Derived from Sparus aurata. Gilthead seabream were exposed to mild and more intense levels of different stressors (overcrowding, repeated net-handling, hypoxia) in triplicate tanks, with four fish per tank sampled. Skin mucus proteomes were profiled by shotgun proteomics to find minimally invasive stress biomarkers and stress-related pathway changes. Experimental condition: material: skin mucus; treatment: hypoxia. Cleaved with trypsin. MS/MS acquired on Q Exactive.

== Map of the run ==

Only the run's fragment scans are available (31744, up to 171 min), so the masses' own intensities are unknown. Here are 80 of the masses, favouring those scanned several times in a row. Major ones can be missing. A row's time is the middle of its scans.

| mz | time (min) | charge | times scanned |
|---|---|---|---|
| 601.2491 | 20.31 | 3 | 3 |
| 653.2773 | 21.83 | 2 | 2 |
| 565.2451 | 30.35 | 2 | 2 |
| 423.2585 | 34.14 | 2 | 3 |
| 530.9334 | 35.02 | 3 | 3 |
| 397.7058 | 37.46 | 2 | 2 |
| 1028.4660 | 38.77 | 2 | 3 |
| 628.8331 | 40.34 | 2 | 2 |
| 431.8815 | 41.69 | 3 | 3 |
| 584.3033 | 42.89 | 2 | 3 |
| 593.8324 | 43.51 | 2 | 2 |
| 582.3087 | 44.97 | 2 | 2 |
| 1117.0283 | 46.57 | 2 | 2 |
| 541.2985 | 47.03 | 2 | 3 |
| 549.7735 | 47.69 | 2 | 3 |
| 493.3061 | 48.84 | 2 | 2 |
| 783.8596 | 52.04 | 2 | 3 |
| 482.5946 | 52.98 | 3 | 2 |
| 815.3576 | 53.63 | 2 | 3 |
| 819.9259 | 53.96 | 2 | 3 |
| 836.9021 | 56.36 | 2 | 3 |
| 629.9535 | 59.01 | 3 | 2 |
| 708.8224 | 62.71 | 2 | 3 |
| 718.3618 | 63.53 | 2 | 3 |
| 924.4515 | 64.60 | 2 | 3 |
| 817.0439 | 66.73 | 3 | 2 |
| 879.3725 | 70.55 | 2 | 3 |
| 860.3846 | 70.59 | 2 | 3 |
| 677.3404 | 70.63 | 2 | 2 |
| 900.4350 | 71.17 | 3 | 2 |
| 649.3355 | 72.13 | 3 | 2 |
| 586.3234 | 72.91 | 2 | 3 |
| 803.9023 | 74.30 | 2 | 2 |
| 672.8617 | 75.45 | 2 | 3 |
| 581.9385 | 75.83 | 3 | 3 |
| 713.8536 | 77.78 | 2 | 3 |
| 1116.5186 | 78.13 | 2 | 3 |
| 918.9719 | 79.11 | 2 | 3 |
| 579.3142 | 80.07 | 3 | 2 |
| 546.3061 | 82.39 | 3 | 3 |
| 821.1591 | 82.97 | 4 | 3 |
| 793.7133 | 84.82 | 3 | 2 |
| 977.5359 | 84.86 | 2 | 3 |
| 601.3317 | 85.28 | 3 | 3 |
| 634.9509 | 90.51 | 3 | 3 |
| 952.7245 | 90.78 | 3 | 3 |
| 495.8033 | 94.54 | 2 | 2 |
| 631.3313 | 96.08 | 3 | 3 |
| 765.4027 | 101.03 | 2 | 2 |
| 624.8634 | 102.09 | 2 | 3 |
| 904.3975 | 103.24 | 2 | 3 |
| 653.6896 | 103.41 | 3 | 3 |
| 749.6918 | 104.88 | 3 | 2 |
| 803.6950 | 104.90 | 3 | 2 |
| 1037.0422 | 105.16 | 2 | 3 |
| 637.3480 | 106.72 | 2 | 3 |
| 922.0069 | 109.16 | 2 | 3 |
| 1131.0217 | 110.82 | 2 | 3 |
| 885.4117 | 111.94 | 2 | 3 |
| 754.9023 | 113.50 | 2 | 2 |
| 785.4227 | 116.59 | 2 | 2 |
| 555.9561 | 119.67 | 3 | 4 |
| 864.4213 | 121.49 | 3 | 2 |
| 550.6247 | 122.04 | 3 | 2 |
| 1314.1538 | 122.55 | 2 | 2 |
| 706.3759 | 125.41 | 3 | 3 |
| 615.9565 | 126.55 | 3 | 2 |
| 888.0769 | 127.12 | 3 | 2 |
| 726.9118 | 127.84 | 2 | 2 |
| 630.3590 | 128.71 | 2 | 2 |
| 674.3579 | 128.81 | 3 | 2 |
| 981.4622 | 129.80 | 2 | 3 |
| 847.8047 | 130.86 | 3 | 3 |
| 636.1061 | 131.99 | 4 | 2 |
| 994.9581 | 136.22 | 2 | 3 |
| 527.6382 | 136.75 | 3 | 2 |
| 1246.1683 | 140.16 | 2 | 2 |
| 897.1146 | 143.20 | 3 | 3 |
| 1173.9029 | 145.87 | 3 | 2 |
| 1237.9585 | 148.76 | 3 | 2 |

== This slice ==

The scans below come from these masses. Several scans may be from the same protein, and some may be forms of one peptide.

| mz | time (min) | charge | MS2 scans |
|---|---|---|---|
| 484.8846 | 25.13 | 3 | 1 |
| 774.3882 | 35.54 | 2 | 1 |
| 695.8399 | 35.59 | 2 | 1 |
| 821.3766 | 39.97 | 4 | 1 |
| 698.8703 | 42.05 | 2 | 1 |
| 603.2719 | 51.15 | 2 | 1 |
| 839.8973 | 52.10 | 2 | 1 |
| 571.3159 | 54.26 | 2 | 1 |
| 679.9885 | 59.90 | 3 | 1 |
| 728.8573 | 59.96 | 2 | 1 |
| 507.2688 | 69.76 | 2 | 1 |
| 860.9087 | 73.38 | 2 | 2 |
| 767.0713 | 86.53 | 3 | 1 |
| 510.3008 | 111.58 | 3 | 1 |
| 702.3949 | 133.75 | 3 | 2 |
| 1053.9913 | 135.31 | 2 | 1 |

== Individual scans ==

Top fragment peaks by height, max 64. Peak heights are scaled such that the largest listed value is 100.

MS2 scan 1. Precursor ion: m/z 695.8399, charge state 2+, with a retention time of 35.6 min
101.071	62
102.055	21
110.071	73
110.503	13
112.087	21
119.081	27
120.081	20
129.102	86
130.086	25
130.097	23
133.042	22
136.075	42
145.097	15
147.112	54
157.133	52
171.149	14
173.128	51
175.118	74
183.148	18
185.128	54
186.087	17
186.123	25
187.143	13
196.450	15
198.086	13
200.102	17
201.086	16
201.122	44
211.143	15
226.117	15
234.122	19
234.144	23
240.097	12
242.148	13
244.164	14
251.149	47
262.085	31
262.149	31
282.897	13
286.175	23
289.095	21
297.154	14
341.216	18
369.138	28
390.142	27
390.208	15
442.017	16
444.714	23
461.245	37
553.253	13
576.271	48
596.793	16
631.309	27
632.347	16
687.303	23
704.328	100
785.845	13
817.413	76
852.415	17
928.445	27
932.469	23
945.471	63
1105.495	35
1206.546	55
Putative peptide: ALTC(+57.02)QLQDAQSR
ID confidence: near certain, 99%
Protein: MORC family CW-type zinc finger 3a (morc3a, A0A671W9Z5)
Assignments:
175.118 → y1
262.149 → y2
390.208 → y3
461.245 → y4
576.271 → y5
704.328 → y6
817.413 → y7
945.471 → y8
1105.495 → y9
553.253 → y9²⁺
1206.546 → y10
185.128 → b2
286.175 → b3
687.303 → y6-NH3
928.445 → y8-NH3
157.133 → a2
390.142 → int(TC(+57.02)Q)
101.071 → Imm-Q
112.087 → Imm-R-NH3
133.042 → Imm-C(cam)

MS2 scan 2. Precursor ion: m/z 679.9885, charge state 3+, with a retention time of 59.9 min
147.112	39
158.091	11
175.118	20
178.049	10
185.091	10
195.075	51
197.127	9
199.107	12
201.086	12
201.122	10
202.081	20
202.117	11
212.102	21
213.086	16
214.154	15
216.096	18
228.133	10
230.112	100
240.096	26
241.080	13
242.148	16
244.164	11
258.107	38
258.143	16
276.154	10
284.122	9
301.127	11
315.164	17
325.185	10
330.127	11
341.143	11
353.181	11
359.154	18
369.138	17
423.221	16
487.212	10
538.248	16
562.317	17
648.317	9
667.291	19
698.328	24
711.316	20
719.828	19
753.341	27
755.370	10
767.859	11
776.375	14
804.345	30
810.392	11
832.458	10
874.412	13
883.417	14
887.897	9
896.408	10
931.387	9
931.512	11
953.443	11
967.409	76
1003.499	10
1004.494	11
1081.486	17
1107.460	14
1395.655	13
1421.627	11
Putative peptide: TQEQISNIR(+0.98)YHEDFEK
ID confidence: very likely, 90%
Protein: LIM and SH3 domain protein 1 (LASP1, A0A671W8L0)
Assignments:
147.112 → y1
276.154 → y2
423.221 → y3
538.248 → y4
667.291 → y5
804.345 → y6
967.409 → y7
719.828 → y11²⁺
776.375 → y12²⁺
230.112 → b2
359.154 → b3
487.212 → b4
258.143 → y2-H2O
1107.460 → y8-NH3
1421.627 → y11-NH3
711.316 → y11-NH3²⁺
767.859 → y12-NH3²⁺
896.408 → y14-NH3²⁺
212.102 → b2-H2O
213.086 → b2-NH3
341.143 → b3-H2O
202.117 → a2
201.122 → int(IS)
202.081 → int(SN)
214.154 → int(QI-CO)
228.133 → int(NI)
240.096 → int(QE-H2O)
242.148 → int(QI)
258.107 → int(QE)
301.127 → int(YH)
315.164 → int(ISN)

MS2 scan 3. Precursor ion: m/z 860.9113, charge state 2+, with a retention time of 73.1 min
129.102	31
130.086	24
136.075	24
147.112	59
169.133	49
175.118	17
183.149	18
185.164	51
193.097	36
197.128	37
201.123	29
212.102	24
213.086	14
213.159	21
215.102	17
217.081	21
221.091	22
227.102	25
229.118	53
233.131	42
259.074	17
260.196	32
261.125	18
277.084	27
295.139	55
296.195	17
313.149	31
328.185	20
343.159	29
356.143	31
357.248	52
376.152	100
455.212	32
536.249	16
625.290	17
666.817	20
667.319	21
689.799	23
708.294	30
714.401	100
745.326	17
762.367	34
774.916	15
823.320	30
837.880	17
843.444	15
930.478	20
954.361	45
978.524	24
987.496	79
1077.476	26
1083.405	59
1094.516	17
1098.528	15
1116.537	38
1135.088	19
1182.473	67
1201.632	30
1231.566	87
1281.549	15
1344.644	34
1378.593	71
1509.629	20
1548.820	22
Putative peptide: no peptide assigned

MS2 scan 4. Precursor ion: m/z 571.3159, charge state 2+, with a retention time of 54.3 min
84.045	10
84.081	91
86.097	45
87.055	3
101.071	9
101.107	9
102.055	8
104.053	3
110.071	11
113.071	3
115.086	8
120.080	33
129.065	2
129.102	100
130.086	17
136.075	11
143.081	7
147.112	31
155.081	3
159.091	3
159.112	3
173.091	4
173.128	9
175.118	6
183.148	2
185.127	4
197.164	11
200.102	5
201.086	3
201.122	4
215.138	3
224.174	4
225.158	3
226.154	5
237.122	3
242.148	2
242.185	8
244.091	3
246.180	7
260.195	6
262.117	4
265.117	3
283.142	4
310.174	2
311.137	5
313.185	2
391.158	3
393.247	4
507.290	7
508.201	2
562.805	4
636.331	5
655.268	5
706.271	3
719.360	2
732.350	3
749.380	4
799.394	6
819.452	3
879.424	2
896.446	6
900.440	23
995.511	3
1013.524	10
Putative peptide: KLTYENFVK
ID confidence: near certain, 99%
Protein: Leukocyte elastase inhibitor (LOC115569725, A0A671Z2S9)
Assignments:
147.112 → y1
246.180 → y2
393.247 → y3
507.290 → y4
636.331 → y5
799.394 → y6
900.440 → y7
1013.524 → y8
242.185 → b2
749.380 → b6
896.446 → b7
995.511 → b8
129.102 → y1-H2O
130.086 → y1-NH3
224.174 → b2-H2O
225.158 → b2-NH3
732.350 → b6-NH3
879.424 → b7-NH3
101.107 → a1
562.805 → parent-NH3²⁺
391.158 → int(ENF)
508.201 → int(TYEN)
84.045 → Imm-E-H2O
84.081 → Imm-K-NH3
86.097 → Imm-L/I
87.055 → Imm-N
102.055 → Imm-E
120.080 → Imm-F
136.075 → Imm-Y

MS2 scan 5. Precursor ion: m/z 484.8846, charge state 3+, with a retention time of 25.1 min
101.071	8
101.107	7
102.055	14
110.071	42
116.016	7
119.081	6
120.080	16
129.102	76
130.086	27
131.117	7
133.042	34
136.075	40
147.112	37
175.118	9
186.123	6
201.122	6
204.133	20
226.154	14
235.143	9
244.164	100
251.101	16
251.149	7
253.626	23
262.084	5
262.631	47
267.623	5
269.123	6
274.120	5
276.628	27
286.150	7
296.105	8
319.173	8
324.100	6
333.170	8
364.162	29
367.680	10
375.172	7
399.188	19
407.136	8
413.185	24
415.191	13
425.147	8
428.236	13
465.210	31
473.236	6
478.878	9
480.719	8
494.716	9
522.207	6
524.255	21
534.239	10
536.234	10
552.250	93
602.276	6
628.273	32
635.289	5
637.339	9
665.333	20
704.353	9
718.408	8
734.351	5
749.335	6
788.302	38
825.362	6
Putative peptide: EREHLC(+57.02)YTC(+57.02)GK
ID confidence: near certain, 99%
Protein: CCHC-type zinc finger, nucleic acid binding protein a (ZCCHC13, A0A671VZK3)
Assignments:
147.112 → y1
204.133 → y2
364.162 → y3
465.210 → y4
628.273 → y5
788.302 → y6
286.150 → b2
415.191 → b3
552.250 → b4
276.628 → b4²⁺
665.333 → b5
333.170 → b5²⁺
825.362 → b6
413.185 → b6²⁺
494.716 → b7²⁺
129.102 → y1-H2O
130.086 → y1-NH3
186.123 → y2-H2O
269.123 → b2-NH3
534.239 → b4-H2O
267.623 → b4-H2O²⁺
536.234 → b8-H2O²⁺
102.055 → a1
524.255 → a4
637.339 → a5
478.878 → parent-H2O³⁺
251.149 → int(HL)
262.084 → int(TC(+57.02))
274.120 → int(LC(+57.02))
296.105 → int(C(+57.02)Y-CO)
324.100 → int(C(+57.02)Y)
407.136 → int(C(+57.02)YT-H2O)
425.147 → int(C(+57.02)YT)
101.107 → Imm-K
110.071 → Imm-H
133.042 → Imm-C(cam)
136.075 → Imm-Y

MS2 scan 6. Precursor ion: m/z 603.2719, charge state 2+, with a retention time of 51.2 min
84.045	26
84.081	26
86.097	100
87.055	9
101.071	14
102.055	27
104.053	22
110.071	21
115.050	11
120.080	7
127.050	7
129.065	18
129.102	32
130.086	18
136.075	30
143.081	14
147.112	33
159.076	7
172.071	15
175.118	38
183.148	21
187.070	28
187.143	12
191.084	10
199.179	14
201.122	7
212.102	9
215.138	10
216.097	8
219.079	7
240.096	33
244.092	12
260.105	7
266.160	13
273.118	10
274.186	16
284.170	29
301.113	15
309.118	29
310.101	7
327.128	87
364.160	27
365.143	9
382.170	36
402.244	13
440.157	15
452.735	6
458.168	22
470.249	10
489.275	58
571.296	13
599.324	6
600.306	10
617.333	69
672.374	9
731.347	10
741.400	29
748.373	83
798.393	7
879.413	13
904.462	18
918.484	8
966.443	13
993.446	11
Putative peptide: (-17.03)-QQSMMQSQVR
ID confidence: near certain, 99%
Protein: LIM and SH3 domain protein 1 (LASP1, A0A671W8L0)
Assignments:
175.118 → y1
274.186 → y2
402.244 → y3
489.275 → y4
617.333 → y5
748.373 → y6
879.413 → y7
966.443 → y8
240.096 → b2
327.128 → b3
458.168 → b4
599.324 → y5-H2O
600.306 → y5-NH3
731.347 → y6-NH3
309.118 → b3-H2O
310.101 → b3-NH3
440.157 → b4-H2O
84.045 → a1
212.102 → a2
191.084 → int(SM-CO)
216.097 → int(QS)
219.079 → int(SM)
260.105 → int(MQ)
101.071 → Imm-Q
104.053 → Imm-M
Looks chimeric with: GGGEYGLTWHK, charge 2, m/z 602.79; its peaks: b2 115.050, y1 147.112, b3 172.071, y2 284.170, b4 301.113, y3 470.249, y4 571.296, y6 741.400, y7 904.462

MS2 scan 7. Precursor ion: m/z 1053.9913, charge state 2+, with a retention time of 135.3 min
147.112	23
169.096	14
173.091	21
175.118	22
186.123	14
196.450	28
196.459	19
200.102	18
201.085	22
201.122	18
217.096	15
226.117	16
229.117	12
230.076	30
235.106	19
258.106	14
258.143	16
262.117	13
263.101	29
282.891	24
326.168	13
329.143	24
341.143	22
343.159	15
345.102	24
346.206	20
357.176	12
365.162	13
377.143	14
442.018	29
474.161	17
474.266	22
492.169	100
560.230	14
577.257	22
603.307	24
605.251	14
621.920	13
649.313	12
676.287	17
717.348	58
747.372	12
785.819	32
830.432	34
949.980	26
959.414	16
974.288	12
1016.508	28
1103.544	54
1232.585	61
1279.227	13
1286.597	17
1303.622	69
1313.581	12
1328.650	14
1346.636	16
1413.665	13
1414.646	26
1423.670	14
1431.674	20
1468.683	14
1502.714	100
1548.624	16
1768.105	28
Putative peptide: FDNDIAQAESWLNEQAQK
ID confidence: near certain, 99%
Protein: Elongation factor Ts, mitochondrial (TSFM, A0A671TIF7)
Assignments:
147.112 → y1
346.206 → y3
474.266 → y4
603.307 → y5
717.348 → y6
830.432 → y7
1016.508 → y8
1103.544 → y9
1232.585 → y10
1303.622 → y11
1431.674 → y12
1502.714 → y13
263.101 → b2
377.143 → b3
492.169 → b4
605.251 → b5
676.287 → b6
258.143 → y2-NH3
1286.597 → y11-NH3
1413.665 → y12-H2O
1414.646 → y12-NH3
474.161 → b4-H2O
235.106 → a2
577.257 → a5
173.091 → int(AE-CO)
200.102 → int(AQ)
201.085 → int(AE)
201.122 → int(DI-CO)
229.117 → int(DI)
230.076 → int(DN)
258.106 → int(EQ)
329.143 → int(QAE)
343.159 → int(NDI)
345.102 → int(DND)
357.176 → int(LNE)

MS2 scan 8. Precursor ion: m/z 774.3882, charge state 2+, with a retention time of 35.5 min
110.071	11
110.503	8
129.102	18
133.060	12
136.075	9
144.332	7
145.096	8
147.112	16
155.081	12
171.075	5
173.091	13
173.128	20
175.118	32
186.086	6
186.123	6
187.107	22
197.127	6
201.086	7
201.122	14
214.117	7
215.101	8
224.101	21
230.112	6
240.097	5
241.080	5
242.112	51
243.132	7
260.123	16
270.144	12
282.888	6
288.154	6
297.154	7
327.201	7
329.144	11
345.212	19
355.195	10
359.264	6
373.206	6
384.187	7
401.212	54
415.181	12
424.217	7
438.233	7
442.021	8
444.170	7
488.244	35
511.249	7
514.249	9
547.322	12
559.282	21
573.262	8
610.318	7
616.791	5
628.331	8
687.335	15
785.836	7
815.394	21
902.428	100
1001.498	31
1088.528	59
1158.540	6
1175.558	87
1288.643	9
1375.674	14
Putative peptide: ATSLSSVSQQASPER
ID confidence: near certain, 99%
Protein: 1-phosphatidylinositol 4-kinase (PI4KA, A0A671TRA2)
Assignments:
175.118 → y1
401.212 → y3
488.244 → y4
559.282 → y5
687.335 → y6
815.394 → y7
902.428 → y8
1001.498 → y9
1088.528 → y10
1175.558 → y11
1288.643 → y12
1375.674 → y13
173.091 → b2
260.123 → b3
373.206 → b4
384.187 → y3-NH3
1158.540 → y11-NH3
155.081 → b2-H2O
242.112 → b3-H2O
355.195 → b4-H2O
628.331 → b7-H2O
145.096 → a2
345.212 → a4
173.128 → int(SL-CO)
187.107 → int(SV)
201.122 → int(SL)
270.144 → int(SLS-H2O)
288.154 → int(SLS)

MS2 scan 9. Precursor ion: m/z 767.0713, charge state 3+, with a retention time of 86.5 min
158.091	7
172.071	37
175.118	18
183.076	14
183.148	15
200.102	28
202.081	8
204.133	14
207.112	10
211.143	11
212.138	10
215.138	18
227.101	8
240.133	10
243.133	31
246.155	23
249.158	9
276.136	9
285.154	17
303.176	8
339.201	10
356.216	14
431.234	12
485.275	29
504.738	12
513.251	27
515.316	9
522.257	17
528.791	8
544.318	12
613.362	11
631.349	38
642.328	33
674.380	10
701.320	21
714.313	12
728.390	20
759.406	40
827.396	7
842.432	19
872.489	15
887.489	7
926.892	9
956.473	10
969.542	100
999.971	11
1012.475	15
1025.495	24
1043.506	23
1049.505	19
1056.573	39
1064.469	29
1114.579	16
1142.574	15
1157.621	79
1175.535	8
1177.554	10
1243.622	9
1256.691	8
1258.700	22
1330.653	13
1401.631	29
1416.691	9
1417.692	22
Putative peptide: LRETIDNNSVTSPLQSLQQR
ID confidence: near certain, 99%
Protein: Eukaryotic translation initiation factor 3 subunit E (eif3ea, A0A671WFM6)
Assignments:
175.118 → y1
303.176 → y2
431.234 → y3
544.318 → y4
631.349 → y5
759.406 → y6
872.489 → y7
969.542 → y8
485.275 → y8²⁺
1056.573 → y9
528.791 → y9²⁺
1157.621 → y10
1256.691 → y11
613.362 → b5
728.390 → b6
842.432 → b7
956.473 → b8
1043.506 → b9
522.257 → b9²⁺
1142.574 → b10
1243.622 → b11
1330.653 → b12
158.091 → y1-NH3
1025.495 → b9-H2O
513.251 → b9-H2O²⁺
1114.579 → a10
183.148 → int(PL-CO)
202.081 → int(NS)
211.143 → int(PL)
215.138 → int(TI)
339.201 → int(PLQ)
Looks chimeric with: IELLGSYDPQNQR, charge 2, m/z 766.89; its peaks: b2 243.133, b3 356.216, y5 642.328, y9 1064.469, y10 1177.554

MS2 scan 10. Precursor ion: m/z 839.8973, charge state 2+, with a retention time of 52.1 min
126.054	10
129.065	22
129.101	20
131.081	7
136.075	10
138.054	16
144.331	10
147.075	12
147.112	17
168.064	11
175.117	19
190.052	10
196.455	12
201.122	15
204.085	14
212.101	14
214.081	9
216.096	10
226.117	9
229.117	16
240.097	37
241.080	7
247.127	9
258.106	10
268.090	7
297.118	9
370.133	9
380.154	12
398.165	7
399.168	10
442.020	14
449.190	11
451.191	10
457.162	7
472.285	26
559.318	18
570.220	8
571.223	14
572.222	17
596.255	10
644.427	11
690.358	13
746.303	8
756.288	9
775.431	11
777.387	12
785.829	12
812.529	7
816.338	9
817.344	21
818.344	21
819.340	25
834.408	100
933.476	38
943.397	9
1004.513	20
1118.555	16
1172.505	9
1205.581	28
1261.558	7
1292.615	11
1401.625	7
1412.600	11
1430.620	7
Putative peptide: SGAGNSSNAVGSMSPLSR
ID confidence: near certain, 99%
Protein: non-specific serine/threonine protein kinase (SMG1, A0A671VH88)
Assignments:
175.117 → y1
472.285 → y4
559.318 → y5
690.358 → y6
777.387 → y7
834.408 → y8
933.476 → y9
1004.513 → y10
1118.555 → y11
1205.581 → y12
1292.615 → y13
216.096 → b3
746.303 → b9
370.133 → b5-NH3
457.162 → b6-NH3

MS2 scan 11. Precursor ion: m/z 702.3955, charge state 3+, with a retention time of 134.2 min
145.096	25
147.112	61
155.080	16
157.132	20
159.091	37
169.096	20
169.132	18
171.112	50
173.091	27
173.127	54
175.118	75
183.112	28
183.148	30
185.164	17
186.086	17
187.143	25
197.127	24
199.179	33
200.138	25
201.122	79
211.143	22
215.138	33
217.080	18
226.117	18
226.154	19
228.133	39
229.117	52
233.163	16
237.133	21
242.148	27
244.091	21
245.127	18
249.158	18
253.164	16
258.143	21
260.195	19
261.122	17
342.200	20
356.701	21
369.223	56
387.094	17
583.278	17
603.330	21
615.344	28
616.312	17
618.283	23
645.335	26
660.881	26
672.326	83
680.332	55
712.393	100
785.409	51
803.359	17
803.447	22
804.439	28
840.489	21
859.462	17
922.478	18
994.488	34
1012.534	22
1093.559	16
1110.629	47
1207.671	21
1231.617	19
Putative peptide: TAEFKPFVVFVKPPTIER
ID confidence: very likely, 90%
Protein: MAGUK p55 scaffold protein 7a (MPP7, A0A671YN75)
Assignments:
175.118 → y1
615.344 → y5
712.393 → y6
356.701 → y6²⁺
840.489 → y7
173.091 → b2
155.080 → b2-H2O
145.096 → a2

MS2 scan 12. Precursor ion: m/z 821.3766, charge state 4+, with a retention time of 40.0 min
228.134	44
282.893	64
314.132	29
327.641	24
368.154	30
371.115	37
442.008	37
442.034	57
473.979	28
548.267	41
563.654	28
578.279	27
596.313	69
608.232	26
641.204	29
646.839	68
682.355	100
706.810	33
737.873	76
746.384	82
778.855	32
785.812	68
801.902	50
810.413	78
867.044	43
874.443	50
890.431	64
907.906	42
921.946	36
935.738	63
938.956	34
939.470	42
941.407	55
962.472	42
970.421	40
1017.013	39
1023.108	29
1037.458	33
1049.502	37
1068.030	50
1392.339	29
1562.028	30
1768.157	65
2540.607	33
Putative peptide: SDPDTAGSENSSTGVEQQQATPHPSLEAERR isolated at M+1
ID confidence: toss-up, 60%
Also possible: SDPDTAGSEN(+0.98)SSTGVEQQQATPHPSLEAERR, long shot, 30%
Protein: GRIP and coiled-coil domain-containing protein 1 (GCC1, A0A671UDI2)
Assignments for the leading candidate:
596.313 → y10²⁺
646.839 → y11²⁺
682.355 → y12²⁺
746.384 → y13²⁺
810.413 → y14²⁺
874.443 → y15²⁺
938.956 → y16²⁺
1017.013 → y18²⁺
737.873 → y13-NH3²⁺
801.902 → y14-NH3²⁺
314.132 → int(PDT)

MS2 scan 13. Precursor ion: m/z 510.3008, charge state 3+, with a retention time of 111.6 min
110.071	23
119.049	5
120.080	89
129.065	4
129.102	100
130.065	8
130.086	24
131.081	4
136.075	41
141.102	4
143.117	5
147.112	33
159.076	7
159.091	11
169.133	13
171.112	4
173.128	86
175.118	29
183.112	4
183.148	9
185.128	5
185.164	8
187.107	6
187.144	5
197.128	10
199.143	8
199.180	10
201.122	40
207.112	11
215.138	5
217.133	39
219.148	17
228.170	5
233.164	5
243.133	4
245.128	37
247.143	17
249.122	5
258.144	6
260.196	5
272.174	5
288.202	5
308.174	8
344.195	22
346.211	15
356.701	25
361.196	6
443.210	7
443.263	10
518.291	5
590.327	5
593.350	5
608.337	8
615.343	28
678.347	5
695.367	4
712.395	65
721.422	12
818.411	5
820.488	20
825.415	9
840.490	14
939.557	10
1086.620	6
Relative to scan 11, this peptide measures about 576.28 Da lighter. Recurring here: that scan's y1, y5, y6, y6²⁺ and y7.
Putative peptide: PFVVFVKPPTIER
ID confidence: near certain, 99%
Protein: MAGUK p55 scaffold protein 7a (MPP7, A0A671YN75)
Assignments:
175.118 → y1
518.291 → y4
615.343 → y5
308.174 → y5²⁺
712.395 → y6
356.701 → y6²⁺
840.490 → y7
939.557 → y8
1086.620 → y9
593.350 → y10²⁺
245.128 → b2
344.195 → b3
443.263 → b4
590.327 → b5
695.367 → y6-NH3
217.133 → a2
346.211 → int(FVV)
120.080 → Imm-F

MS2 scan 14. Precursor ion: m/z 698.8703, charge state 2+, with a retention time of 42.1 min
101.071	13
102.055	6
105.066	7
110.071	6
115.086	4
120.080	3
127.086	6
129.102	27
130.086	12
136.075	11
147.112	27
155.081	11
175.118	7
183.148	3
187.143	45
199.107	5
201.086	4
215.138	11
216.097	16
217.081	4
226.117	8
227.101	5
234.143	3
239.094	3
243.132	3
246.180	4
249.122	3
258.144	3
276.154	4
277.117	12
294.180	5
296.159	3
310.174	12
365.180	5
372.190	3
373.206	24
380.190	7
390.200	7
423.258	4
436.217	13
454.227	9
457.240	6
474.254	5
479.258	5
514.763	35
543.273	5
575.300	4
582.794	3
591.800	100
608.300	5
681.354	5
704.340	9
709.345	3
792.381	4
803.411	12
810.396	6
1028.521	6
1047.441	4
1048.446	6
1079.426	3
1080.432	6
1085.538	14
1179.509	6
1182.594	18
Putative peptide: LDPGAVSDVPEAVK
ID confidence: toss-up, 60%
Protein: 1-phosphatidylinositol 4-kinase (PI4KA, A0A671TRA2), if the peptide is right
Assignments:
147.112 → y1
246.180 → y2
454.227 → b5
129.102 → y1-H2O
130.086 → y1-NH3
365.180 → b4-H2O
436.217 → b5-H2O
102.055 → Imm-E

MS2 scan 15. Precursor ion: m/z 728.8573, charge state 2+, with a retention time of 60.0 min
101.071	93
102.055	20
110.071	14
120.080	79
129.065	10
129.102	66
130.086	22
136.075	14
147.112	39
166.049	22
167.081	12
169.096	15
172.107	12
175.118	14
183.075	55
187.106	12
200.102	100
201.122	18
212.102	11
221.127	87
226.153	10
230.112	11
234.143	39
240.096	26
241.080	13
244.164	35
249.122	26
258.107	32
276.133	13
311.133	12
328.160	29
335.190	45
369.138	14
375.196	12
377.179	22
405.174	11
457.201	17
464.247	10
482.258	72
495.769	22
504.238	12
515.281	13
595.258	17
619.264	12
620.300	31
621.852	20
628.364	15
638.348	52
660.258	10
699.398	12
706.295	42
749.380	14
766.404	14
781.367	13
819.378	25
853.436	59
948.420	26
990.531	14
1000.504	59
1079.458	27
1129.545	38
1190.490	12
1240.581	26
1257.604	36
Putative peptide: AQQEFSQGVFTSK
ID confidence: near certain, 99%
Protein: Secretory carrier-associated membrane protein (SCAMP2, A0A671X9Q5)
Assignments:
147.112 → y1
234.143 → y2
335.190 → y3
482.258 → y4
638.348 → y6
766.404 → y7
853.436 → y8
1000.504 → y9
1129.545 → y10
1257.604 → y11
200.102 → b2
328.160 → b3
457.201 → b4
129.102 → y1-H2O
130.086 → y1-NH3
464.247 → y4-H2O
749.380 → y7-NH3
375.196 → y7-NH3²⁺
1240.581 → y11-NH3
620.300 → y11-H2O²⁺
183.075 → b2-NH3
311.133 → b3-NH3
172.107 → a2
221.127 → int(FT-CO)
230.112 → int(QE-CO)
240.096 → int(QE-H2O)
249.122 → int(FT)
258.107 → int(QE)
405.174 → int(QEF)
101.071 → Imm-Q
102.055 → Imm-E
120.080 → Imm-F
Looks chimeric with: KPAPEEEMDDC(+57.02)DAALAAEPK, charge 3, m/z 729.66; its peaks: b2 226.153, y2 244.164, y5 515.281, y6 628.364, y7 699.398, b7 781.367

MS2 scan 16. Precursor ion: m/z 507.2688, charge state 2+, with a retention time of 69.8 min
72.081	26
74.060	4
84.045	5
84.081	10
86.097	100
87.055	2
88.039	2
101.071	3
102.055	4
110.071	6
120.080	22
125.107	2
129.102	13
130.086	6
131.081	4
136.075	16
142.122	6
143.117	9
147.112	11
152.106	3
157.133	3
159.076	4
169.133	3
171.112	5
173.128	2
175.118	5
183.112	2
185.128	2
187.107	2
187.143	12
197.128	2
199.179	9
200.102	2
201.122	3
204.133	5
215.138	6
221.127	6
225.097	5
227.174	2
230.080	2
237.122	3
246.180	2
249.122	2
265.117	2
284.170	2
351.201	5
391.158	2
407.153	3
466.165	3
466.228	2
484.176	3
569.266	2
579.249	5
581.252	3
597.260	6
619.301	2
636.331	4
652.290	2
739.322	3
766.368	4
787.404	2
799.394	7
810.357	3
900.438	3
Relative to scan 4, this peptide measures about 128.09 Da lighter. Recurring here: scan 4's y1, y2, y5, y6 and y7.
Putative peptide: LTYENFVK
ID confidence: near certain, 98%
Protein: Leukocyte elastase inhibitor (LOC115569725, A0A671Z2S9)
Assignments:
147.112 → y1
246.180 → y2
636.331 → y5
799.394 → y6
900.438 → y7
215.138 → b2
129.102 → y1-H2O
130.086 → y1-NH3
619.301 → y5-NH3
197.128 → b2-H2O
187.143 → a2
237.122 → int(TY-CO)
265.117 → int(TY)
391.158 → int(ENF)
407.153 → int(YEN)
72.081 → Imm-V
74.060 → Imm-T
84.045 → Imm-E-H2O
84.081 → Imm-K-NH3
86.097 → Imm-L/I
87.055 → Imm-N
102.055 → Imm-E
120.080 → Imm-F
136.075 → Imm-Y
Looks chimeric with: SHDGSLLASADDFGK, charge 3, m/z 507.24; its peaks: y2 204.133, b2 225.097, y3 351.201, y4 466.228, b5 484.176, y5 581.252, b6 597.260, y6 652.290, y7 739.322, y8 810.357

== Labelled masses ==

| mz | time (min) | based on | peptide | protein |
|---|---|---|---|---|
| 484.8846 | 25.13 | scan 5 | EREHLC(+57.02)YTC(+57.02)GK | ZCCHC13 |
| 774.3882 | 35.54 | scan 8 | ATSLSSVSQQASPER | PI4KA |
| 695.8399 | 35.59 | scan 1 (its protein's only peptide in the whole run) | ALTC(+57.02)QLQDAQSR | morc3a (rests on one peptide) |
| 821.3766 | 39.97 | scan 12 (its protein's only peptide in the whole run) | SDPDTAGSENSSTGVEQQQATPHPSLEAERR isolated at M+1 (uncertain) | GCC1 (rests on one peptide) |
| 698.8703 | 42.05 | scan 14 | LDPGAVSDVPEAVK (uncertain) | PI4KA, if the peptide is right |
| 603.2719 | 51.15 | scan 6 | (-17.03)-QQSMMQSQVR | LASP1 |
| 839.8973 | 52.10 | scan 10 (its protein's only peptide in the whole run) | SGAGNSSNAVGSMSPLSR | SMG1 (rests on one peptide) |
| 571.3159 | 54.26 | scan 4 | KLTYENFVK | Leukocyte elastase inhibitor (A0A671Z2S9) |
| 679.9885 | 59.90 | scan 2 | TQEQISNIR(+0.98)YHEDFEK | LASP1 |
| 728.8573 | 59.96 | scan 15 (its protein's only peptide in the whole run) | AQQEFSQGVFTSK | SCAMP2 (rests on one peptide) |
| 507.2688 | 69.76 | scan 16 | LTYENFVK | Leukocyte elastase inhibitor (A0A671Z2S9) |
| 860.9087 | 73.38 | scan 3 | no label | - |
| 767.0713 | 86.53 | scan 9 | LRETIDNNSVTSPLQSLQQR | eif3ea |
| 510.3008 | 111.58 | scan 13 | PFVVFVKPPTIER | MPP7 |
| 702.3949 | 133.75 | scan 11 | TAEFKPFVVFVKPPTIER | MPP7 |
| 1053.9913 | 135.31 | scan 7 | FDNDIAQAESWLNEQAQK | TSFM |

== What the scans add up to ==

- Scans 2 and 6: 2 peptides of LIM and SH3 domain protein 1 (LASP1, A0A671W8L0). These scans cover residues 76-85 and 113-128 of its 235 residues.
- Scans 4 and 16: 2 peptides of Leukocyte elastase inhibitor (LOC115569725, A0A671Z2S9). These scans cover residues 253-261 of its 388 residues.
- Scans 11 and 13: 2 peptides of MAGUK p55 scaffold protein 7a (MPP7, A0A671YN75). These scans cover residues 515-532 of its 615 residues.